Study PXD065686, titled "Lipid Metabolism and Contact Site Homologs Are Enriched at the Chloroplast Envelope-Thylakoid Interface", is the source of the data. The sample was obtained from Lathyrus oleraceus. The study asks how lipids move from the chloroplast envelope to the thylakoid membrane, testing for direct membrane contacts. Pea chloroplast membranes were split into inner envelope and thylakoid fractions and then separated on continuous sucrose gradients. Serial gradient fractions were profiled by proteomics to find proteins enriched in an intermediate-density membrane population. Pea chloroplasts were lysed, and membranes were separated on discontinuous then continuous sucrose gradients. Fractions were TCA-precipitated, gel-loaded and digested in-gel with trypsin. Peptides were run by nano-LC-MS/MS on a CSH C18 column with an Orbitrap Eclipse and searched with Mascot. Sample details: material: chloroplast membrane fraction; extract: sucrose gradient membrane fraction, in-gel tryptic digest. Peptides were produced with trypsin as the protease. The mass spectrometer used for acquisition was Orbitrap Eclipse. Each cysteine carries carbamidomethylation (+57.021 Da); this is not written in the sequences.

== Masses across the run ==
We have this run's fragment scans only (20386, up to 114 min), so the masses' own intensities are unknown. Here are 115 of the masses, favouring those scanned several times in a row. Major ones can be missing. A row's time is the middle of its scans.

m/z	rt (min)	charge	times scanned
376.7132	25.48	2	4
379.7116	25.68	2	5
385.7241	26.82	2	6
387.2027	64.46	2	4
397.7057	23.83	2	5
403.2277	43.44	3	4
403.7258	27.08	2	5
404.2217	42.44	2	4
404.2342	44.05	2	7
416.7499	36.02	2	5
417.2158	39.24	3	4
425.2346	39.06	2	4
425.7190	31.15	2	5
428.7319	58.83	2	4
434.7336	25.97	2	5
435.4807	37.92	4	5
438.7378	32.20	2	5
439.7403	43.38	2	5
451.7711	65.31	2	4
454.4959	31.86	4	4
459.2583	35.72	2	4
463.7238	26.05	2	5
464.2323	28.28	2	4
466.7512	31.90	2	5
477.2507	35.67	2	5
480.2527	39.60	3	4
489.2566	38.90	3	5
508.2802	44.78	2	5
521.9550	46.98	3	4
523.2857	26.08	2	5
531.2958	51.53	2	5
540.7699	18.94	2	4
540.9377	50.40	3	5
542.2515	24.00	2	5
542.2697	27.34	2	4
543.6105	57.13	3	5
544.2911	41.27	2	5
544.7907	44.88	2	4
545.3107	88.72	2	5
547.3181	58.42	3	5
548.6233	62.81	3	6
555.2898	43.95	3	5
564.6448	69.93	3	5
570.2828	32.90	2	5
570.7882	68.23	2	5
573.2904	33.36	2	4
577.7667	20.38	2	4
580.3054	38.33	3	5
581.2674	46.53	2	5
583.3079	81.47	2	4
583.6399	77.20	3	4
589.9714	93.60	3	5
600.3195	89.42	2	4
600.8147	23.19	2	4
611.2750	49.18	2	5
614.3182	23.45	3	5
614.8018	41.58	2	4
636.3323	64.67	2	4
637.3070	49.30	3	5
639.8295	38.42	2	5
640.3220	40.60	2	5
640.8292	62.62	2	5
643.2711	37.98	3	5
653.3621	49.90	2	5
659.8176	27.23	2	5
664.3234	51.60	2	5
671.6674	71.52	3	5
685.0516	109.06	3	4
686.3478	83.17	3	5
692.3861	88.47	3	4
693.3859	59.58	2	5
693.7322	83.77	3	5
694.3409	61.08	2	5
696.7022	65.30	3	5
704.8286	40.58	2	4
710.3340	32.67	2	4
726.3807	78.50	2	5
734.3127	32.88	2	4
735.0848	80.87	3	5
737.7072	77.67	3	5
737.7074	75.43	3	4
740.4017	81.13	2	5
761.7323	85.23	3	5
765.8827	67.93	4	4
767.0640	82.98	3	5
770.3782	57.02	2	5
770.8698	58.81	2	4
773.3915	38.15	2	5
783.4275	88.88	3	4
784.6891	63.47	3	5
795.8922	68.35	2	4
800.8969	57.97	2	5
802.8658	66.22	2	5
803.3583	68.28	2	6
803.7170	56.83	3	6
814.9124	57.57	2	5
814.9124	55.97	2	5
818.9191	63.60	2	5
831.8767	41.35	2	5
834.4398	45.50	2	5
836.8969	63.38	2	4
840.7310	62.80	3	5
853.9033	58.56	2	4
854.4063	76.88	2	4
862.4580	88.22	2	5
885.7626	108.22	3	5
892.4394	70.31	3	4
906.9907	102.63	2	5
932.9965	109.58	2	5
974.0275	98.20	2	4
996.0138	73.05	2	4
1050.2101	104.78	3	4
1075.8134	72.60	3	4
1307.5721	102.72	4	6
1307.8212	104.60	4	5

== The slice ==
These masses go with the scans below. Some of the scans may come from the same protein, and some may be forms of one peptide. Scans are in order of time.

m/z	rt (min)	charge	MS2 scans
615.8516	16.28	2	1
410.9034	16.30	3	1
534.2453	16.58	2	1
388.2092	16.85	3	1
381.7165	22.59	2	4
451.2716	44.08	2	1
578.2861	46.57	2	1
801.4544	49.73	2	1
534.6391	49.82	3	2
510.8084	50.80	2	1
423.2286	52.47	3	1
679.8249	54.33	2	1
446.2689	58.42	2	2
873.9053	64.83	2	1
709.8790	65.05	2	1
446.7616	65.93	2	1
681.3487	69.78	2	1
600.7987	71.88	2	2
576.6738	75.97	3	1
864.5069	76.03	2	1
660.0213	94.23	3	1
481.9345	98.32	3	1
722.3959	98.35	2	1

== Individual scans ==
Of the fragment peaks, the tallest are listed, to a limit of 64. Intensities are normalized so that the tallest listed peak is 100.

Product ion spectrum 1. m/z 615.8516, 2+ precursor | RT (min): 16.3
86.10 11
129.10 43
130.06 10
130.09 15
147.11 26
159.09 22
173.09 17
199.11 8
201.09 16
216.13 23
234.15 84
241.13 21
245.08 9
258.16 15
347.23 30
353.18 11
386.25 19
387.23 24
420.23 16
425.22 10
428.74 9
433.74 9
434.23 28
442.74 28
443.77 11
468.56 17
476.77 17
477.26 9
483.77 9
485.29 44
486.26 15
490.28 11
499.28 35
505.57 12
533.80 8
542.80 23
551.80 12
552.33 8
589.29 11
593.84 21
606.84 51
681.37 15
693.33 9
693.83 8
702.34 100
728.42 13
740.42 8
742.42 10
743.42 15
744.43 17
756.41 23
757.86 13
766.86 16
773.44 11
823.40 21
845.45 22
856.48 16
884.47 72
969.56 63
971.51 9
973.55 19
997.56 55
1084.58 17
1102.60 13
Potential peptides:
1) TRKPSWQISK | 0.99
Protein: ATP-dependent Clp protease proteolytic subunit (clpP, A0A0F6NG99)
Annotation: 86.10 immonium L/I, 129.10 y1-H2O, 130.09 y1-NH3, 147.11 y1, 159.09 immonium W, 216.13 y2-H2O, 234.15 y2, 241.13 b2-NH3, 258.16 b2, 347.23 y3, 386.25 b3, 433.74 b7-H2O²⁺, 434.23 b7-NH3²⁺, 442.74 b7²⁺, 490.28 b8-H2O²⁺, 499.28 b8²⁺, 533.80 b9-H2O²⁺, 542.80 b9²⁺, 552.33 b5-H2O, 606.84 parent-H2O²⁺, 728.42 a6, 756.41 b6, 845.45 y7, 856.48 a7, 884.47 b7, 969.56 a8, 973.55 y8, 997.56 b8, 1084.58 b9

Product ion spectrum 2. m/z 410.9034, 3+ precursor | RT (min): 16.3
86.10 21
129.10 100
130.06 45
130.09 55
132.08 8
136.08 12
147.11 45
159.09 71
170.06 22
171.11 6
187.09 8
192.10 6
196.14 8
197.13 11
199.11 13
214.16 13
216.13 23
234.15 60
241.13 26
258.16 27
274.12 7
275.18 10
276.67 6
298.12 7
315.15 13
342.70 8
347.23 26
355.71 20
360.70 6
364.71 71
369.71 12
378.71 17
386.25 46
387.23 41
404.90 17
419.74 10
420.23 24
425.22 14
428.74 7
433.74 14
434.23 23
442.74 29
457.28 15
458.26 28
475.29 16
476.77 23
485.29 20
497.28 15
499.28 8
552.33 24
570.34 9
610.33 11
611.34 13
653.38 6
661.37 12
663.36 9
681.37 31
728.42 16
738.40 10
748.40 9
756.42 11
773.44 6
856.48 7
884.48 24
The same neutral mass as scan 1, at another charge and at about the same time. The peaks in common include scan 1's b3, b6, b7, b7²⁺, b8²⁺, y1, y2 and y3.
Potential peptides:
1) TRKPSWQISK | 0.99
Protein: ATP-dependent Clp protease proteolytic subunit (clpP, A0A0F6NG99)
Annotation: 86.10 immonium L/I, 129.10 y1-H2O, 130.09 y1-NH3, 147.11 y1, 159.09 immonium W, 216.13 y2-H2O, 234.15 y2, 241.13 b2-NH3, 258.16 b2, 274.12 internal SW, 276.67 b5-H2O²⁺, 315.15 internal WQ, 347.23 y3, 369.71 b6-H2O²⁺, 378.71 b6²⁺, 386.25 b3, 404.90 parent-H2O³⁺, 433.74 b7-H2O²⁺, 434.23 b7-NH3²⁺, 442.74 b7²⁺, 457.28 y4-H2O, 458.26 y4-NH3, 475.29 y4, 499.28 b8²⁺, 552.33 b5-H2O, 570.34 b5, 661.37 y5, 728.42 a6, 738.40 b6-H2O, 748.40 y6, 756.42 b6, 856.48 a7, 884.48 b7

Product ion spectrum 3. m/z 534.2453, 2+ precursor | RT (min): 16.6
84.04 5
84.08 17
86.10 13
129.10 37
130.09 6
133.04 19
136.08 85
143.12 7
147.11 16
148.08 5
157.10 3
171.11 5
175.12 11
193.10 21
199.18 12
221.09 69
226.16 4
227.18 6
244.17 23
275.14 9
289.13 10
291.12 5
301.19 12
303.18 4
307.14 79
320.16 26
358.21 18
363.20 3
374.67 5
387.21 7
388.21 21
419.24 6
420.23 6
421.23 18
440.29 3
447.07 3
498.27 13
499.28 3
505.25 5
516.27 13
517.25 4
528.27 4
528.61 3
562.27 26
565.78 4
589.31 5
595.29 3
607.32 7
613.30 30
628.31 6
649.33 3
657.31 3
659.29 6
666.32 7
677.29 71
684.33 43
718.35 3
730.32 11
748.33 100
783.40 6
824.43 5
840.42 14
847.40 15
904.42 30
Potential peptides:
1) YGVAN(+0.98)GM(+15.99)GPGK | 0.95
Protein: Glyoxylate/succinic semialdehyde reductase 2 (KIW84_058050, A0A9D4X7U7)
Annotation: 84.08 immonium K-NH3, 129.10 y1-H2O, 130.09 y1-NH3, 136.08 immonium Y, 143.12 internal VA-CO, 147.11 y1, 157.10 internal GV, 171.11 internal VA, 193.10 a2, 221.09 b2, 301.19 y3, 320.16 b3, 358.21 y4, 374.67 y8²⁺, 498.27 y6-CH4SO, 505.25 y5, 562.27 y6, 613.30 y7-CH4SO, 677.29 y7, 684.33 y8-CH4SO, 748.33 y8, 783.40 y9-CH4SO, 840.42 y10-CH4SO, 847.40 y9, 904.42 y10

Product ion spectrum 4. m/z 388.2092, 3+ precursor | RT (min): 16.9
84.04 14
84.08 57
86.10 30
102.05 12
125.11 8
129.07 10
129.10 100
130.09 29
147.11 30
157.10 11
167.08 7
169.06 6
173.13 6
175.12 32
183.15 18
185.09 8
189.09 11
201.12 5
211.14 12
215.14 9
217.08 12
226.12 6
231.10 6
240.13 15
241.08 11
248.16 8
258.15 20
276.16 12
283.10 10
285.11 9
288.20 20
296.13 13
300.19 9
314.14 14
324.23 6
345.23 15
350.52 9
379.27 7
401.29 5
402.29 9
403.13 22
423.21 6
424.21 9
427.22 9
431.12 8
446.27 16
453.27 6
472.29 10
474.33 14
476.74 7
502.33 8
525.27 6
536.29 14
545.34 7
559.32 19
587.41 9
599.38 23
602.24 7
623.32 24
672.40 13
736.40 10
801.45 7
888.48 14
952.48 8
Potential peptides:
1) LPSELSGGM(+15.99)KK | 0.99
Protein: Protein TRIGALACTOSYLDIACYLGLYCEROL 3 (KIW84_033443, A0A9D4XVZ3)
Annotation: 84.04 immonium E-H2O, 84.08 immonium K-NH3, 86.10 immonium L/I, 102.05 immonium E, 129.10 y1-H2O, 130.09 y1-NH3, 147.11 y1, 183.15 a2, 211.14 b2, 240.13 y4²⁺, 258.15 internal LSG, 296.13 internal PSE-H2O, 314.14 internal PSE, 350.52 y10³⁺, 427.22 b4, 472.29 y5-CH4SO, 476.74 y9²⁺, 525.27 y10²⁺, 536.29 y5, 559.32 y6-CH4SO, 623.32 y6, 672.40 y7-CH4SO, 736.40 y7, 801.45 y8-CH4SO, 888.48 y9-CH4SO, 952.48 y9

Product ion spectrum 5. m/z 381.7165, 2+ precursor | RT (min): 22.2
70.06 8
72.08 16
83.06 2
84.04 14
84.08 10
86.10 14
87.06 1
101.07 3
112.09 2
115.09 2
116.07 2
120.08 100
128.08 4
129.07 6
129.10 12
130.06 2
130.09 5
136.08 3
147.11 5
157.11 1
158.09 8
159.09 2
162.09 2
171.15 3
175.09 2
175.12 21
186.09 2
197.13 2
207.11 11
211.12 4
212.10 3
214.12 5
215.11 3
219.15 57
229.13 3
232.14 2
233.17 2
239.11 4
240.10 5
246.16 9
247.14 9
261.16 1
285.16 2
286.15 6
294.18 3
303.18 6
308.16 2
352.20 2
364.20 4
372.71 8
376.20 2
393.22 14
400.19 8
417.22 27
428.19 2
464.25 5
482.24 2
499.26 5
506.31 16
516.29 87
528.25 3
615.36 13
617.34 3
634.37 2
Potential peptides:
1) FVVNAGR | 0.99
Protein: AIG1-type G domain-containing protein (KIW84_041240, A0A9D4X7P5)
Annotation: 72.08 immonium V, 87.06 immonium N, 101.07 internal AG-CO, 112.09 immonium R-NH3, 120.08 immonium F, 129.07 internal AG, 157.11 y1-H2O, 158.09 y1-NH3, 175.12 y1, 186.09 internal NA, 214.12 internal VN, 215.11 y2-NH3, 219.15 a2, 232.14 y2, 247.14 b2, 285.16 internal VNA, 286.15 y3-NH3, 303.18 y3, 372.71 parent-H2O²⁺, 400.19 y4-NH3, 417.22 y4, 499.26 y5-NH3, 516.29 y5, 615.36 y6

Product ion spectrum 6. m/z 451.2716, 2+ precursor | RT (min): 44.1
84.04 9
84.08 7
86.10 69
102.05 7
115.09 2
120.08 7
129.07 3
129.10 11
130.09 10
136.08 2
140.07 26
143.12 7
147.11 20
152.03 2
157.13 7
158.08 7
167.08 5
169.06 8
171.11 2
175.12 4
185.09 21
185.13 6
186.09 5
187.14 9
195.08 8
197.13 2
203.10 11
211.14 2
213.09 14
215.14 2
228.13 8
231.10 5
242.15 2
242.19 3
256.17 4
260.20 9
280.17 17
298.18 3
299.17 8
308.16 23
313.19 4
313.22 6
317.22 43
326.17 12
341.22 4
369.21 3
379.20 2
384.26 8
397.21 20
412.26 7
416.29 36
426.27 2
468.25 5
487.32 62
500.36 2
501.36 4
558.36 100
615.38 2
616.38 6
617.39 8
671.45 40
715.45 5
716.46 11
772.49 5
Potential peptides:
1) ETLAAVGLK | 0.99
Protein: Protein TRIGALACTOSYLDIACYLGLYCEROL 3 (KIW84_033443, A0A9D4XVZ3)
Annotation: 84.04 immonium E-H2O, 84.08 immonium K-NH3, 86.10 immonium L/I, 102.05 a1, 129.10 y1-H2O, 130.09 y1-NH3, 143.12 internal AV-CO, 147.11 y1, 157.13 internal LA-CO, 171.11 internal AV, 185.13 internal LA, 187.14 internal TL-CO, 197.13 internal TL-H2O, 203.10 a2, 213.09 b2-H2O, 215.14 internal TL, 228.13 internal AVG, 231.10 b2, 242.15 internal AAV, 242.19 y2-H2O, 256.17 internal LAA, 260.20 y2, 299.17 internal AAVG, 317.22 y3, 326.17 b3-H2O, 341.22 internal AVGL, 397.21 b4-H2O, 416.29 y4, 468.25 b5-H2O, 487.32 y5, 558.36 y6, 671.45 y7, 772.49 y8

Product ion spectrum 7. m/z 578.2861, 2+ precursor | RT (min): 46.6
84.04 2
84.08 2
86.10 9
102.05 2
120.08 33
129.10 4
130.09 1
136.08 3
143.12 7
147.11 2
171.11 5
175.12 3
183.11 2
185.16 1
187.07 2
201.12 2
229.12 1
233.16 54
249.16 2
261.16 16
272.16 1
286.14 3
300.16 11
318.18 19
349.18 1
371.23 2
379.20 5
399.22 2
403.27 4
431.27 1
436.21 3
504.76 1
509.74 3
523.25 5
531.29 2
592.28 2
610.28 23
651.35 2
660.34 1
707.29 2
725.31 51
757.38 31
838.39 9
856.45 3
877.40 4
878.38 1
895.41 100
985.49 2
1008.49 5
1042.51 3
Potential peptides:
1) FLGIDSSSSSR | 0.99
Protein: Sphingoid long-chain bases kinase 2 (KIW84_033489, A0A9D4XY78)
Annotation: 86.10 immonium L/I, 120.08 immonium F, 143.12 internal LG-CO, 171.11 internal LG, 175.12 y1, 201.12 internal ID-CO, 229.12 internal ID, 233.16 a2, 261.16 b2, 286.14 internal GID, 318.18 b3, 349.18 y3, 399.22 internal LGID, 403.27 a4, 431.27 b4, 436.21 y4, 504.76 y10²⁺, 523.25 y5, 610.28 y6, 707.29 y7-H2O, 725.31 y7, 838.39 y8, 877.40 y9-H2O, 878.38 y9-NH3, 895.41 y9, 1008.49 y10

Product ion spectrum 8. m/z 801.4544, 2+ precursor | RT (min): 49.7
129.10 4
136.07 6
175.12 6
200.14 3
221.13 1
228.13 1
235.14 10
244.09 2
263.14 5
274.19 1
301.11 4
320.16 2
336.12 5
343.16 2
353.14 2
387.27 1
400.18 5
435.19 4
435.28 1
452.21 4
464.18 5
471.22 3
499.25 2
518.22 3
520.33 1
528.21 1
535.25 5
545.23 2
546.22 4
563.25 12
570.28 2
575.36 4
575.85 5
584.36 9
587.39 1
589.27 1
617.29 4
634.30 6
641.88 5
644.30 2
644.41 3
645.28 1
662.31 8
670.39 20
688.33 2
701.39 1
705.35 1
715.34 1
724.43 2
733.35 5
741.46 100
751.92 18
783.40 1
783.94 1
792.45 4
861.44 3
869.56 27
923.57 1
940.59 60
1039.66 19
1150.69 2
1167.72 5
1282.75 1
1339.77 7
Potential peptides:
1) VYGDQVAKPGSIIVR | 0.99
Protein: Large ribosomal subunit protein bL27c (KIW84_056036, A0A9D5AM20)
Annotation: 136.07 immonium Y, 175.12 y1, 200.14 internal AK, 228.13 internal QV, 235.14 a2, 244.09 internal DQ, 263.14 b2, 274.19 y2, 301.11 internal GDQ, 320.16 b3, 336.12 internal YGD, 343.16 internal DQV, 387.27 y3, 400.18 internal GDQV, 435.19 b4, 435.28 y8²⁺, 464.18 internal YGDQ, 520.33 y10²⁺, 535.25 a5, 545.23 b5-H2O, 546.22 b5-NH3, 563.25 b5, 575.36 y11-H2O²⁺, 575.85 y11-NH3²⁺, 584.36 y11²⁺, 587.39 y5, 641.88 y12²⁺, 644.30 b6-H2O, 644.41 y6, 645.28 b6-NH3, 662.31 b6, 670.39 y13²⁺, 705.35 a7, 715.34 b7-H2O, 724.43 y7-NH3, 733.35 b7, 741.46 y7, 751.92 y14²⁺, 792.45 parent-H2O²⁺, 861.44 b8, 869.56 y8, 923.57 y9-NH3, 940.59 y9, 1039.66 y10, 1150.69 y11-NH3, 1167.72 y11, 1282.75 y12, 1339.77 y13

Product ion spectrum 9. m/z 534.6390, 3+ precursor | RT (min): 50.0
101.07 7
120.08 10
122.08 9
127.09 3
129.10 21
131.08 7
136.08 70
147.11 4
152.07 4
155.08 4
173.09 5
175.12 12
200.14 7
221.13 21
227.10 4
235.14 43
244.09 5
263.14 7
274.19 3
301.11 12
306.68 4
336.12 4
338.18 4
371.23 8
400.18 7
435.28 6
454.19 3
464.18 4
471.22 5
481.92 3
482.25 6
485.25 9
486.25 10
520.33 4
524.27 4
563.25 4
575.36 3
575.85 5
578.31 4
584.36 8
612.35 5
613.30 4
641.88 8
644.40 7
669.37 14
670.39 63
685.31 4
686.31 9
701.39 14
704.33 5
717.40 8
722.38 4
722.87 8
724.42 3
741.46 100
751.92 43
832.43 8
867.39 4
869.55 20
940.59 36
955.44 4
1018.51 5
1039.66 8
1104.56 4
Same neutral mass as scan 8, in a different charge state and at about the same time. Recurring here: that scan's y8²⁺, y9, y10, y10²⁺, y11²⁺, y12²⁺, y13²⁺ and y14²⁺.
Potential peptides:
1) VYGDQVAKPGSIIVR | 0.99
Protein: Large ribosomal subunit protein bL27c (KIW84_056036, A0A9D5AM20)
Annotation: 101.07 immonium Q, 127.09 internal PG-CO, 136.08 immonium Y, 155.08 internal PG, 175.12 y1, 200.14 internal AK, 235.14 a2, 244.09 internal DQ, 263.14 b2, 274.19 y2, 301.11 internal GDQ, 336.12 internal YGD, 371.23 y7²⁺, 400.18 internal GDQV, 435.28 y8²⁺, 464.18 internal YGDQ, 520.33 y10²⁺, 563.25 b5, 575.36 y11-H2O²⁺, 575.85 y11-NH3²⁺, 584.36 y11²⁺, 641.88 y12²⁺, 670.39 y13²⁺, 741.46 y7, 751.92 y14²⁺, 869.55 y8, 940.59 y9, 1039.66 y10
Probable second peptide in the scan: SAPESIWYGPDRPK (3+, m/z 534.94): 147.11 y1, 612.35 y5, 669.37 y6, 832.43 y7, 1018.51 y8

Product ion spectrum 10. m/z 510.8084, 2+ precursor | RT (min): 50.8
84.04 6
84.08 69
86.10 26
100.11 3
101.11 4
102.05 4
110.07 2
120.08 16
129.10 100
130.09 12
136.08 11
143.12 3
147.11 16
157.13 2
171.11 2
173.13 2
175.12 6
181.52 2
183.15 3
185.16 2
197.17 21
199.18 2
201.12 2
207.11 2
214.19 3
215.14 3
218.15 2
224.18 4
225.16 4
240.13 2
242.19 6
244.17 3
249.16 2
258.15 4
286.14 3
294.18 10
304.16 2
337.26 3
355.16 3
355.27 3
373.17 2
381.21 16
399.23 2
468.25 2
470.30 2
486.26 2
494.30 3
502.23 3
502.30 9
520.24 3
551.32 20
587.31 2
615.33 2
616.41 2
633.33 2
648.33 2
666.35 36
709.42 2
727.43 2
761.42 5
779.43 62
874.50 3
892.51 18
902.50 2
Potential peptides:
1) KILN(+0.98)GISFK | 0.99
Protein: Protein TRIGALACTOSYLDIACYLGLYCEROL 3 (KIW84_033443, A0A9D4XVZ3)
Annotation: 84.08 immonium K-NH3, 86.10 immonium L/I, 101.11 a1, 120.08 immonium F, 129.10 y1-H2O, 130.09 y1-NH3, 143.12 internal GI-CO, 147.11 y1, 171.11 internal GI, 173.13 internal IS-CO, 201.12 internal IS, 214.19 a2, 224.18 b2-H2O, 225.16 b2-NH3, 240.13 internal GIS-H2O, 242.19 b2, 258.15 internal GIS, 286.14 internal LN(+0.98)G, 294.18 y2, 337.26 b3-H2O, 355.27 b3, 373.17 internal N(+0.98)GIS, 381.21 y3, 399.23 internal ILN(+0.98)G, 470.30 b4, 494.30 y4, 502.30 parent-NH3²⁺, 551.32 y5, 648.33 y6-H2O, 666.35 y6, 709.42 b7-H2O, 727.43 b7, 761.42 y7-H2O, 779.43 y7, 874.50 b8, 892.51 y8

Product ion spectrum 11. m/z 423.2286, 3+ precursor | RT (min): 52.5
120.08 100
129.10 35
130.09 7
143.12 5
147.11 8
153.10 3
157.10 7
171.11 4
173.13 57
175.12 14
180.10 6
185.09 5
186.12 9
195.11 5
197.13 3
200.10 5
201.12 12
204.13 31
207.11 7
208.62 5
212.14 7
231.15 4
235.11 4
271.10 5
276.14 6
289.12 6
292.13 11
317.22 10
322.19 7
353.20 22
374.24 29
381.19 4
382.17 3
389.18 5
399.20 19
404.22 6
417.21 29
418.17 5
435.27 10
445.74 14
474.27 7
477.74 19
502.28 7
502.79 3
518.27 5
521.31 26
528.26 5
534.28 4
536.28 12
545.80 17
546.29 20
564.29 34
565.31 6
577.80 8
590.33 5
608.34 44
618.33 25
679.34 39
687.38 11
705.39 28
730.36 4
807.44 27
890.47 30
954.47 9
Potential peptides:
1) ISIM(+15.99)KDELFR | 0.99
Protein: ADP-ribosylation factor-like protein 5 (KIW84_063558, A0A9D4W9A1)
Annotation: 120.08 immonium F, 173.13 a2, 175.12 y1, 201.12 b2, 322.19 y2, 404.22 y6²⁺, 417.21 b7²⁺, 435.27 y3, 445.74 y7-CH4SO²⁺, 477.74 y7²⁺, 534.28 y8²⁺, 545.80 y9-CH4SO²⁺, 577.80 y9²⁺, 679.34 y5, 807.44 y6, 890.47 y7-CH4SO, 954.47 y7
Probable second peptide in the scan: KSGGSFPSFGLGK (3+, m/z 423.56): 147.11 y1, 204.13 y2, 317.22 y3, 374.24 y4, 521.31 y5, 608.34 y6, 705.39 y7

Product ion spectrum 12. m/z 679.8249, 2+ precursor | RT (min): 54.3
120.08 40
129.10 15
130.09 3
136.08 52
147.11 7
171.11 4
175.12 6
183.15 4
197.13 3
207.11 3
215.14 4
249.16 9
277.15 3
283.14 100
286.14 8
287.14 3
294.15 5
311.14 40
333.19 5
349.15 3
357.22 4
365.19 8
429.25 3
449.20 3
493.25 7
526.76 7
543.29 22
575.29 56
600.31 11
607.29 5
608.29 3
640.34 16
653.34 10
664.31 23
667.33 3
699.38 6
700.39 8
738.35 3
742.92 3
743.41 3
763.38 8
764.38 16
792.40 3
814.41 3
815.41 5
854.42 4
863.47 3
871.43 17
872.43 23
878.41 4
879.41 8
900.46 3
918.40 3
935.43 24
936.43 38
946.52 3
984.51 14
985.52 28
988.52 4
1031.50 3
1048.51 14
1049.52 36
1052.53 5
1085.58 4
Potential peptides:
1) FYLGDVGNGAAM(+15.99)K | 0.99
Protein: Glyoxylate/succinic semialdehyde reductase 2 (KIW84_058050, A0A9D4X7U7)
Annotation: 120.08 immonium F, 129.10 y1-H2O, 130.09 y1-NH3, 136.08 immonium Y, 147.11 y1, 171.11 internal LG, 249.16 internal YL-CO, 277.15 internal YL, 283.14 a2, 286.14 internal LGD, 294.15 y2, 311.14 b2, 365.19 y3, 429.25 y5-CH4SO, 493.25 y5, 543.29 y6-CH4SO, 600.31 y7-CH4SO, 607.29 y6, 664.31 y7, 699.38 y8-CH4SO, 763.38 y8, 814.41 y9-CH4SO, 871.43 y10-CH4SO, 878.41 y9, 918.40 y10-NH3, 935.43 y10, 984.51 y11-CH4SO, 1048.51 y11

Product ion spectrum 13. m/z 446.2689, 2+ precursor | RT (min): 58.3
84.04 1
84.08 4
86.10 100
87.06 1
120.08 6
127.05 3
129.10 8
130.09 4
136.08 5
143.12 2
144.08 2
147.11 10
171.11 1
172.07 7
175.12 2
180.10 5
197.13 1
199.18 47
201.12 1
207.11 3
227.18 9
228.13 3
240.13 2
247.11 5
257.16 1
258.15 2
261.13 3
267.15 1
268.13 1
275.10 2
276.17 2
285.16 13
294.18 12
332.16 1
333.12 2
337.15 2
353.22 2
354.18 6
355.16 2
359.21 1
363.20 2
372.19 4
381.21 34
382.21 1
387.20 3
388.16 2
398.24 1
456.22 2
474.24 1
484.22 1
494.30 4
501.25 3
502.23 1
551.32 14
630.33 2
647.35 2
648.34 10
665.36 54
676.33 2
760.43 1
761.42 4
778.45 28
Against scan 10, the neutral mass is about 129.08 Da lighter. Recurring here: scan 10's y1, y2, y3, y4 and y5.
Potential peptides:
1) ILNGISFK | 0.99
Protein: Protein TRIGALACTOSYLDIACYLGLYCEROL 3 (KIW84_033443, A0A9D4XVZ3)
Annotation: 84.08 immonium K-NH3, 86.10 immonium L/I, 87.06 immonium N, 120.08 immonium F, 129.10 y1-H2O, 130.09 y1-NH3, 143.12 internal GI-CO, 144.08 internal NG-CO, 147.11 y1, 171.11 internal GI, 172.07 internal NG, 199.18 a2, 201.12 internal IS, 227.18 b2, 228.13 internal LN, 240.13 internal GIS-H2O, 258.15 internal GIS, 276.17 y2-H2O, 285.16 internal LNG, 294.18 y2, 363.20 y3-H2O, 372.19 internal NGIS, 381.21 y3, 398.24 b4, 494.30 y4, 551.32 y5, 647.35 y6-H2O, 648.34 y6-NH3, 665.36 y6, 760.43 y7-H2O, 761.42 y7-NH3, 778.45 y7

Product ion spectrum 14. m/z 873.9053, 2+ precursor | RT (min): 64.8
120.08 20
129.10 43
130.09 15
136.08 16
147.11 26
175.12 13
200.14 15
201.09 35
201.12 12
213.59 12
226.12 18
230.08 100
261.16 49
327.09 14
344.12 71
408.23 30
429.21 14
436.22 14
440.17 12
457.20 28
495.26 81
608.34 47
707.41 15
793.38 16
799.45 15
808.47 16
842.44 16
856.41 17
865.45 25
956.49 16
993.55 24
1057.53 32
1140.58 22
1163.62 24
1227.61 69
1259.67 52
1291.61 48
Potential peptides:
1) NDNLSM(+15.99)TM(+15.99)TVLSFNK | 0.99
Protein: AIG1-type G domain-containing protein (KIW84_041240, A0A9D4X7P5)
Annotation: 120.08 immonium F, 129.10 y1-H2O, 130.09 y1-NH3, 147.11 y1, 230.08 b2, 261.16 y2, 327.09 b3-NH3, 344.12 b3, 408.23 y3, 429.21 a4, 440.17 b4-NH3, 457.20 b4, 495.26 y4, 608.34 y5, 707.41 y6

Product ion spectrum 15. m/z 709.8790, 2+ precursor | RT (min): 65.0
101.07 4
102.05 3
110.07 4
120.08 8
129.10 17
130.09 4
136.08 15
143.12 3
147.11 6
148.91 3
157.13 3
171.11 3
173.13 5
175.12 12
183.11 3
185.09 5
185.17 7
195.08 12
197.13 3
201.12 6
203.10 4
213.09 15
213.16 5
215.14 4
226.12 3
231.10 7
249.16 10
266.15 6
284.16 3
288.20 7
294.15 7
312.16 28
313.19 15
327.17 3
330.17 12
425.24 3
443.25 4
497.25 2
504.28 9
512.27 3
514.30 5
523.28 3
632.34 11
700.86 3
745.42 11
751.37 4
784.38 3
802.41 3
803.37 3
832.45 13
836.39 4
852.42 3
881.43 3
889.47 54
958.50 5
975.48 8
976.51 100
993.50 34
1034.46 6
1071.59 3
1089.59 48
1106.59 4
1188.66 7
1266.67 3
Potential peptides:
1) ETVLSGSLQSELR | 0.99
Protein: AIG1-type G domain-containing protein (KIW84_041240, A0A9D4X7P5)
Annotation: 101.07 immonium Q, 102.05 a1, 173.13 internal TV-CO, 175.12 y1, 183.11 internal TV-H2O, 185.17 internal VL-CO, 201.12 internal TV, 203.10 a2, 213.09 b2-H2O, 213.16 internal VL, 231.10 b2, 288.20 y2, 312.16 b3-H2O, 330.17 b3, 425.24 b4-H2O, 443.25 b4, 504.28 y4, 512.27 b5-H2O, 632.34 y5, 745.42 y6, 832.45 y7, 889.47 y8, 958.50 y9-H2O, 976.51 y9, 1071.59 y10-H2O, 1089.59 y10, 1188.66 y11

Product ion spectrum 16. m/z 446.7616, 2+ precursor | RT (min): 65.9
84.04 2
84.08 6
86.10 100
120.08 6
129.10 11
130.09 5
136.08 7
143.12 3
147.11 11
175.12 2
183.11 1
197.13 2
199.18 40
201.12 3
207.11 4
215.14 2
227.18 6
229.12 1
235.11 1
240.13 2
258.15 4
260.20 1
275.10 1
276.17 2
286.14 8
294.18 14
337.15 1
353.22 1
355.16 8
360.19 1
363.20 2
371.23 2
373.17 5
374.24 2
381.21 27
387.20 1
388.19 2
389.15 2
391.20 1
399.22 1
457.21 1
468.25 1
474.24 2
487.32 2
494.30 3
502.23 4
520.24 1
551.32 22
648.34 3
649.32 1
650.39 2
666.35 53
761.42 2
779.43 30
Against scan 13, the neutral mass is about 0.99 Da heavier. The peaks in common include that scan's b2, y1, y2, y3, y4 and y5. Shifted by that mass: that scan's b4 to 399.22, y6 to 666.35, y7 to 779.43.
Potential peptides:
1) ILN(+0.98)GISFK | 0.99
Protein: Protein TRIGALACTOSYLDIACYLGLYCEROL 3 (KIW84_033443, A0A9D4XVZ3)
Annotation: 84.08 immonium K-NH3, 86.10 immonium L/I, 120.08 immonium F, 129.10 y1-H2O, 130.09 y1-NH3, 147.11 y1, 183.11 internal IS-H2O, 199.18 a2, 201.12 internal IS, 207.11 internal SF-CO, 227.18 b2, 229.12 internal LN(+0.98), 235.11 internal SF, 240.13 internal GIS-H2O, 258.15 internal GIS, 276.17 y2-H2O, 286.14 internal LN(+0.98)G, 294.18 y2, 363.20 y3-H2O, 371.23 a4, 373.17 internal N(+0.98)GIS, 381.21 y3, 399.22 b4, 494.30 y4, 551.32 y5, 648.34 y6-H2O, 649.32 y6-NH3, 666.35 y6, 761.42 y7-H2O, 779.43 y7

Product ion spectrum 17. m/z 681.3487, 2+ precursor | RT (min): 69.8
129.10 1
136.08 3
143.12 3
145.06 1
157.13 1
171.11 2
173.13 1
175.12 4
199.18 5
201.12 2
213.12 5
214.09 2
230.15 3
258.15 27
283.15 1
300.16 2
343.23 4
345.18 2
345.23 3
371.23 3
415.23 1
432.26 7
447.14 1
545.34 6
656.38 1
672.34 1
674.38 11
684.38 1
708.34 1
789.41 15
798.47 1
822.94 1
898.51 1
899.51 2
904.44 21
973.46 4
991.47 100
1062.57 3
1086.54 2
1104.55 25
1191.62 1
Potential peptides:
1) SGLISDDEISGLR | 0.99
Protein: Protein TRIGALACTOSYLDIACYLGLYCEROL 3 (KIW84_033443, A0A9D4XVZ3)
Annotation: 143.12 internal GL-CO, 145.06 b2, 171.11 internal GL, 173.13 internal IS-CO, 175.12 y1, 201.12 internal IS, 230.15 a3, 258.15 b3, 343.23 a4, 345.23 y3, 371.23 b4, 415.23 y4-NH3, 432.26 y4, 447.14 internal SDDE, 545.34 y5, 656.38 y6-H2O, 672.34 parent-H2O²⁺, 674.38 y6, 789.41 y7, 904.44 y8, 973.46 y9-H2O, 991.47 y9, 1086.54 y10-H2O, 1104.55 y10

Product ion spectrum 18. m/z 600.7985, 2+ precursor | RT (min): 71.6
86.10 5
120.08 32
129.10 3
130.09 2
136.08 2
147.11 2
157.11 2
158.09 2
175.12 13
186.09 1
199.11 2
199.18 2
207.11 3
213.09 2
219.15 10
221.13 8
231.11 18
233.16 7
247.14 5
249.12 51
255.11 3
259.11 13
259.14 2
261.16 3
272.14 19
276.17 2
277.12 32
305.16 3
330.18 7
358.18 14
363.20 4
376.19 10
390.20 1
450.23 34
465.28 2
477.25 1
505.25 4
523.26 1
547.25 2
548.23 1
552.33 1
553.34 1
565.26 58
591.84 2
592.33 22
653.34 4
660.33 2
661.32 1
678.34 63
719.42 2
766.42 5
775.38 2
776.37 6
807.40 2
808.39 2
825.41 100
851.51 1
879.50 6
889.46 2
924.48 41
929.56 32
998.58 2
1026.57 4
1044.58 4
Potential peptides:
1) EFVFLDSSTR | 0.99
Protein: Protein clt2 (KIW84_051629, A0A9D5ADW5)
Annotation: 86.10 immonium L/I, 120.08 immonium F, 157.11 y1-H2O, 158.09 y1-NH3, 175.12 y1, 219.15 internal FV-CO, 233.16 internal FL-CO, 247.14 internal FV, 249.12 a2, 259.11 b2-H2O, 259.14 y2-NH3, 261.16 internal FL, 276.17 y2, 277.12 b2, 358.18 b3-H2O, 363.20 y3, 376.19 b3, 450.23 y4, 505.25 b4-H2O, 523.26 b4, 547.25 y5-H2O, 548.23 y5-NH3, 565.26 y5, 660.33 y6-H2O, 661.32 y6-NH3, 678.34 y6, 807.40 y7-H2O, 808.39 y7-NH3, 825.41 y7, 924.48 y8
Probable second peptide in the scan: RDPLGNLIFR (2+, m/z 600.85): 272.14 b2, 653.34 b6, 719.42 y6, 766.42 b7, 929.56 y8, 1026.57 b9, 1044.58 y9

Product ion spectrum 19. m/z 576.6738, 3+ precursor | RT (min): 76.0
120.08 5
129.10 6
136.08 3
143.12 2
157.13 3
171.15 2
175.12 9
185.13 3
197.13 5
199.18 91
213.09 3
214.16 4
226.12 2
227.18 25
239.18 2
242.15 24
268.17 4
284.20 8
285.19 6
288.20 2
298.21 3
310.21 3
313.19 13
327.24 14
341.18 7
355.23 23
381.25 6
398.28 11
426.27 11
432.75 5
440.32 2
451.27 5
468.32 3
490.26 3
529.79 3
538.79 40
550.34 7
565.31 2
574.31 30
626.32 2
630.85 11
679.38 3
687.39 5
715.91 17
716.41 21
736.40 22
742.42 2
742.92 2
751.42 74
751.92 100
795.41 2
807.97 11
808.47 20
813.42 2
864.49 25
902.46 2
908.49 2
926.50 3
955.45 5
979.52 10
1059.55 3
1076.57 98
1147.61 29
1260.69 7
Potential peptides:
1) IIAGLLAPDKGEVYIR | 0.99
Protein: Protein TRIGALACTOSYLDIACYLGLYCEROL 3 (KIW84_033443, A0A9D4XVZ3)
Annotation: 136.08 immonium Y, 157.13 internal IA-CO, 175.12 y1, 185.13 internal IA, 199.18 a2, 213.09 internal PD, 227.18 b2, 242.15 internal IAG, 284.20 internal GLL, 288.20 y2, 298.21 b3, 327.24 a4, 341.18 internal PDK, 355.23 b4, 432.75 y7²⁺, 440.32 a5, 451.27 y3, 468.32 b5, 490.26 y8²⁺, 529.79 y9-H2O²⁺, 538.79 y9²⁺, 550.34 y4, 565.31 y10-H2O²⁺, 574.31 y10²⁺, 626.32 internal PDKGEV, 630.85 y11²⁺, 679.38 y5, 687.39 y12²⁺, 715.91 y13²⁺, 716.41 y13²⁺ 13C, 736.40 y6, 742.42 y14-H2O²⁺, 742.92 y14-H2O²⁺ 13C, 751.42 y14²⁺, 751.92 y14²⁺ 13C, 807.97 y15²⁺, 808.47 y15²⁺ 13C, 864.49 y7, 979.52 y8, 1059.55 y9-NH3, 1076.57 y9, 1147.61 y10, 1260.69 y11

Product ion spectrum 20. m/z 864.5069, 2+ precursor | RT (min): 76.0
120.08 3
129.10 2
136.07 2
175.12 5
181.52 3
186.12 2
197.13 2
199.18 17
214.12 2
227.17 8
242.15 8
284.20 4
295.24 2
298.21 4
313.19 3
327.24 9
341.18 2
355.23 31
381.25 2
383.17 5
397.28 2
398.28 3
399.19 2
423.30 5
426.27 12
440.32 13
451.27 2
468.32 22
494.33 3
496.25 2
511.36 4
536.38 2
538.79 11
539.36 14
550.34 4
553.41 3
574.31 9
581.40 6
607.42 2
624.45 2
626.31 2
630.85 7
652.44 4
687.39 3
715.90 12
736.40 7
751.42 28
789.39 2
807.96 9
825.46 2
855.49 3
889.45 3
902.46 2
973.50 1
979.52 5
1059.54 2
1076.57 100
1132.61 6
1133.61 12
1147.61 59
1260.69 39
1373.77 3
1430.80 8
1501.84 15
Same neutral mass as scan 19, in a different charge state and at about the same time. Recurring here: that scan's y10, y10²⁺, y11, y11²⁺, y12²⁺, y13²⁺, y14²⁺ and y15²⁺.
Potential peptides:
1) IIAGLLAPDKGEVYIR | 0.99
Protein: Protein TRIGALACTOSYLDIACYLGLYCEROL 3 (KIW84_033443, A0A9D4XVZ3)
Annotation: 136.07 immonium Y, 175.12 y1, 186.12 internal KG, 199.18 a2, 227.17 b2, 242.15 internal IAG, 284.20 internal GLL, 298.21 b3, 327.24 a4, 341.18 internal PDK, 355.23 b4, 440.32 a5, 451.27 y3, 468.32 b5, 538.79 y9²⁺, 550.34 y4, 553.41 a6, 574.31 y10²⁺, 581.40 b6, 624.45 a7, 626.31 internal PDKGEV, 630.85 y11²⁺, 652.44 b7, 687.39 y12²⁺, 715.90 y13²⁺, 736.40 y6, 751.42 y14²⁺, 807.96 y15²⁺, 979.52 y8, 1059.54 y9-NH3, 1076.57 y9, 1147.61 y10, 1260.69 y11, 1373.77 y12, 1430.80 y13, 1501.84 y14

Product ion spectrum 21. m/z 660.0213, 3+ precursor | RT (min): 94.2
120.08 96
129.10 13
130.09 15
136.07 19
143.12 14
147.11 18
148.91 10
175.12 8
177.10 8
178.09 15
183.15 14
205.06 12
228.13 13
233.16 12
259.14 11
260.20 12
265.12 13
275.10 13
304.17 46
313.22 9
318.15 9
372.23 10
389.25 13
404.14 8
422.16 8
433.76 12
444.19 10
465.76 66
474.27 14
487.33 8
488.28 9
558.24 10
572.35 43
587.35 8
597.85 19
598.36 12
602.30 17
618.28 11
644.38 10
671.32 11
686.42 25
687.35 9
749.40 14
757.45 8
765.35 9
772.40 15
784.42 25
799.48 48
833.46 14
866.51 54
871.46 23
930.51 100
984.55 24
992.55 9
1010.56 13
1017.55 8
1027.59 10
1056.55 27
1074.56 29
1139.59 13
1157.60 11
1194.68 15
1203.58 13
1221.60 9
Potential peptides:
1) VGFLGLGIM(+15.99)GSPM(+15.99)AQNLIK | 0.99
Protein: Glyoxylate/succinic semialdehyde reductase 2 (KIW84_058050, A0A9D4X7U7)
Annotation: 120.08 immonium F, 129.10 a2, 130.09 y1-NH3, 147.11 y1, 205.06 internal M(+15.99)G, 228.13 internal NL, 260.20 y2, 304.17 b3, 318.15 internal GIM(+15.99), 433.76 y8-CH4SO²⁺, 444.19 internal PM(+15.99)AQ, 465.76 y8²⁺, 474.27 b5, 487.33 y4, 558.24 internal PM(+15.99)AQN, 587.35 b6, 598.36 y5-NH3, 602.30 y11-H2O²⁺, 644.38 b7, 671.32 internal PM(+15.99)AQNL, 686.42 y6, 687.35 y13-H2O²⁺, 757.45 b8, 772.40 y15-H2O²⁺, 833.46 y7, 866.51 y8-CH4SO, 930.51 y8, 984.55 b11-CH4SO, 1010.56 y10-CH4SO, 1017.55 y9, 1056.55 y10-H2O, 1074.56 y10, 1157.60 y11-CH4SO, 1203.58 y11-H2O, 1221.60 y11

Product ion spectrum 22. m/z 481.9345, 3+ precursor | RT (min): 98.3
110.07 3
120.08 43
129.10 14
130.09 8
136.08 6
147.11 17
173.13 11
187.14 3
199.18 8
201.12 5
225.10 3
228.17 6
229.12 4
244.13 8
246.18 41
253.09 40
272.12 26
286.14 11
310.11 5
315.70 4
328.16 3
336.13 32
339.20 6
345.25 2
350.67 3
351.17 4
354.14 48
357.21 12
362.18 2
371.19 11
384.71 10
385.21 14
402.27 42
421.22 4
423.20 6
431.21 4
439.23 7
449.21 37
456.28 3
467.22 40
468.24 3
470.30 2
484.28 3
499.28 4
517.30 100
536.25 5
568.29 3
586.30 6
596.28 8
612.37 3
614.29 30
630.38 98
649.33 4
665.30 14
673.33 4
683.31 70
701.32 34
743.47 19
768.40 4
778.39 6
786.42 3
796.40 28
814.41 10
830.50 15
Potential peptides:
1) DHTIFSLIDGVVK | 0.99
Protein: Large ribosomal subunit protein bL27c (KIW84_056036, A0A9D5AM20)
Annotation: 110.07 immonium H, 120.08 immonium F, 129.10 y1-H2O, 130.09 y1-NH3, 147.11 y1, 173.13 y3²⁺, 201.12 internal SL, 225.10 a2, 228.17 y2-H2O, 229.12 internal ID, 246.18 y2, 253.09 b2, 272.12 internal DGV, 286.14 internal IDG, 315.70 y6²⁺, 336.13 b3-H2O, 345.25 y3, 351.17 b6²⁺, 354.14 b3, 371.19 internal DGVV, 385.21 internal IDGV, 402.27 y4, 439.23 a4, 449.21 b4-H2O, 467.22 b4, 499.28 y5-H2O, 517.30 y5, 586.30 a5, 596.28 b5-H2O, 612.37 y6-H2O, 614.29 b5, 630.38 y6, 673.33 a6, 683.31 b6-H2O, 701.32 b6, 743.47 y7, 786.42 a7, 796.40 b7-H2O, 814.41 b7, 830.50 y8

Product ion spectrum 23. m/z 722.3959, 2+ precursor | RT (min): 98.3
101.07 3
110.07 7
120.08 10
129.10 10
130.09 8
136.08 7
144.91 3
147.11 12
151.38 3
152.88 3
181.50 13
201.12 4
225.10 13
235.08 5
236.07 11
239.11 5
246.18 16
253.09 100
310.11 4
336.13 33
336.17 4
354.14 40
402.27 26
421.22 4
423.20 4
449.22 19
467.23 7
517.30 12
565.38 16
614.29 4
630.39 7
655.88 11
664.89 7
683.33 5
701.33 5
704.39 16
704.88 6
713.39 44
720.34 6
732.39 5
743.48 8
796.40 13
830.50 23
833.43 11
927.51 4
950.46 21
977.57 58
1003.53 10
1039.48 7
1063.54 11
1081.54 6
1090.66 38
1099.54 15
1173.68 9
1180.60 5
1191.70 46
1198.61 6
The same neutral mass as scan 22, at another charge and at about the same time. Recurring here: that scan's b5, b6, y1, y2, y4, y5, y7 and y8.
Potential peptides:
1) DHTIFSLIDGVVK | 0.99
Protein: Large ribosomal subunit protein bL27c (KIW84_056036, A0A9D5AM20)
Annotation: 110.07 immonium H, 120.08 immonium F, 129.10 y1-H2O, 130.09 y1-NH3, 147.11 y1, 201.12 internal SL, 225.10 a2, 235.08 b2-H2O, 239.11 internal HT, 246.18 y2, 253.09 b2, 336.13 b3-H2O, 354.14 b3, 402.27 y4, 449.22 b4-H2O, 467.23 b4, 517.30 y5, 614.29 b5, 655.88 y12-H2O²⁺, 664.89 y12²⁺, 701.33 b6, 713.39 parent-H2O²⁺, 743.48 y7, 796.40 b7-H2O, 830.50 y8, 977.57 y9, 1081.54 b10-H2O, 1090.66 y10, 1099.54 b10, 1173.68 y11-H2O, 1180.60 b11-H2O, 1191.70 y11, 1198.61 b11
Probable second peptide in the scan: HLILQDDDIVGILETDEVK (3+, m/z 722.38): 720.34 y6, 833.43 y7, 950.46 b8, 1003.53 y9, 1063.54 b9

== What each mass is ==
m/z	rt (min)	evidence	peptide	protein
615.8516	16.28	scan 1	TRKPSWQISK	clpP
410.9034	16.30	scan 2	TRKPSWQISK	clpP
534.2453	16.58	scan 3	YGVAN(+0.98)GM(+15.99)GPGK	Glyoxylate/succinic semialdehyde reductase 2 (A0A9D4X7U7)
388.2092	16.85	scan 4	LPSELSGGM(+15.99)KK	Protein TRIGALACTOSYLDIACYLGLYCEROL 3 (A0A9D4XVZ3)
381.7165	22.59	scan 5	FVVNAGR	AIG1-type G domain-containing protein (A0A9D4X7P5)
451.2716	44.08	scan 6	ETLAAVGLK	Protein TRIGALACTOSYLDIACYLGLYCEROL 3 (A0A9D4XVZ3)
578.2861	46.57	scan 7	FLGIDSSSSSR	Sphingoid long-chain bases kinase 2 (A0A9D4XY78)
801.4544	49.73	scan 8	VYGDQVAKPGSIIVR	Large ribosomal subunit protein bL27c (A0A9D5AM20)
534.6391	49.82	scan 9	VYGDQVAKPGSIIVR	Large ribosomal subunit protein bL27c (A0A9D5AM20)
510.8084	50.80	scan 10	KILN(+0.98)GISFK	Protein TRIGALACTOSYLDIACYLGLYCEROL 3 (A0A9D4XVZ3)
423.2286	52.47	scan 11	ISIM(+15.99)KDELFR	ADP-ribosylation factor-like protein 5 (A0A9D4W9A1)
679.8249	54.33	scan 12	FYLGDVGNGAAM(+15.99)K	Glyoxylate/succinic semialdehyde reductase 2 (A0A9D4X7U7)
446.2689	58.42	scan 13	ILNGISFK	Protein TRIGALACTOSYLDIACYLGLYCEROL 3 (A0A9D4XVZ3)
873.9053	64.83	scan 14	NDNLSM(+15.99)TM(+15.99)TVLSFNK	AIG1-type G domain-containing protein (A0A9D4X7P5)
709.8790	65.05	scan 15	ETVLSGSLQSELR	AIG1-type G domain-containing protein (A0A9D4X7P5)
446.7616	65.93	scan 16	ILN(+0.98)GISFK	Protein TRIGALACTOSYLDIACYLGLYCEROL 3 (A0A9D4XVZ3)
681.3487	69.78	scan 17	SGLISDDEISGLR	Protein TRIGALACTOSYLDIACYLGLYCEROL 3 (A0A9D4XVZ3)
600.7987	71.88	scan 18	EFVFLDSSTR	Protein clt2 (A0A9D5ADW5)
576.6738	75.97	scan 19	IIAGLLAPDKGEVYIR	Protein TRIGALACTOSYLDIACYLGLYCEROL 3 (A0A9D4XVZ3)
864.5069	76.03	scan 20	IIAGLLAPDKGEVYIR	Protein TRIGALACTOSYLDIACYLGLYCEROL 3 (A0A9D4XVZ3)
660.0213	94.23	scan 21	VGFLGLGIM(+15.99)GSPM(+15.99)AQNLIK	Glyoxylate/succinic semialdehyde reductase 2 (A0A9D4X7U7)
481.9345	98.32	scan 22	DHTIFSLIDGVVK	Large ribosomal subunit protein bL27c (A0A9D5AM20)
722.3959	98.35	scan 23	DHTIFSLIDGVVK	Large ribosomal subunit protein bL27c (A0A9D5AM20)

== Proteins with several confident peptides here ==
- Scans 3, 12 and 21: 3 peptides of Glyoxylate/succinic semialdehyde reductase 2 (KIW84_058050, A0A9D4X7U7). These scans cover residues 56-74, 131-141 and 211-223 of its 347 residues.
- Scans 4, 6, 10, 13, 16, 17, 19 and 20: 6 peptides of Protein TRIGALACTOSYLDIACYLGLYCEROL 3 (KIW84_033443, A0A9D4XVZ3). These scans cover residues 100-108, 131-146, 151-163, 204-212 and 218-228 of its 347 residues.
- Scans 5, 14 and 15: 3 peptides of AIG1-type G domain-containing protein (KIW84_041240, A0A9D4X7P5). These scans cover residues 679-685 and 711-738 of its 789 residues.
- Scans 8, 9, 22 and 23: 2 peptides of Large ribosomal subunit protein bL27c (KIW84_056036, A0A9D5AM20). These scans cover residues 82-96 and 113-125 of its 198 residues.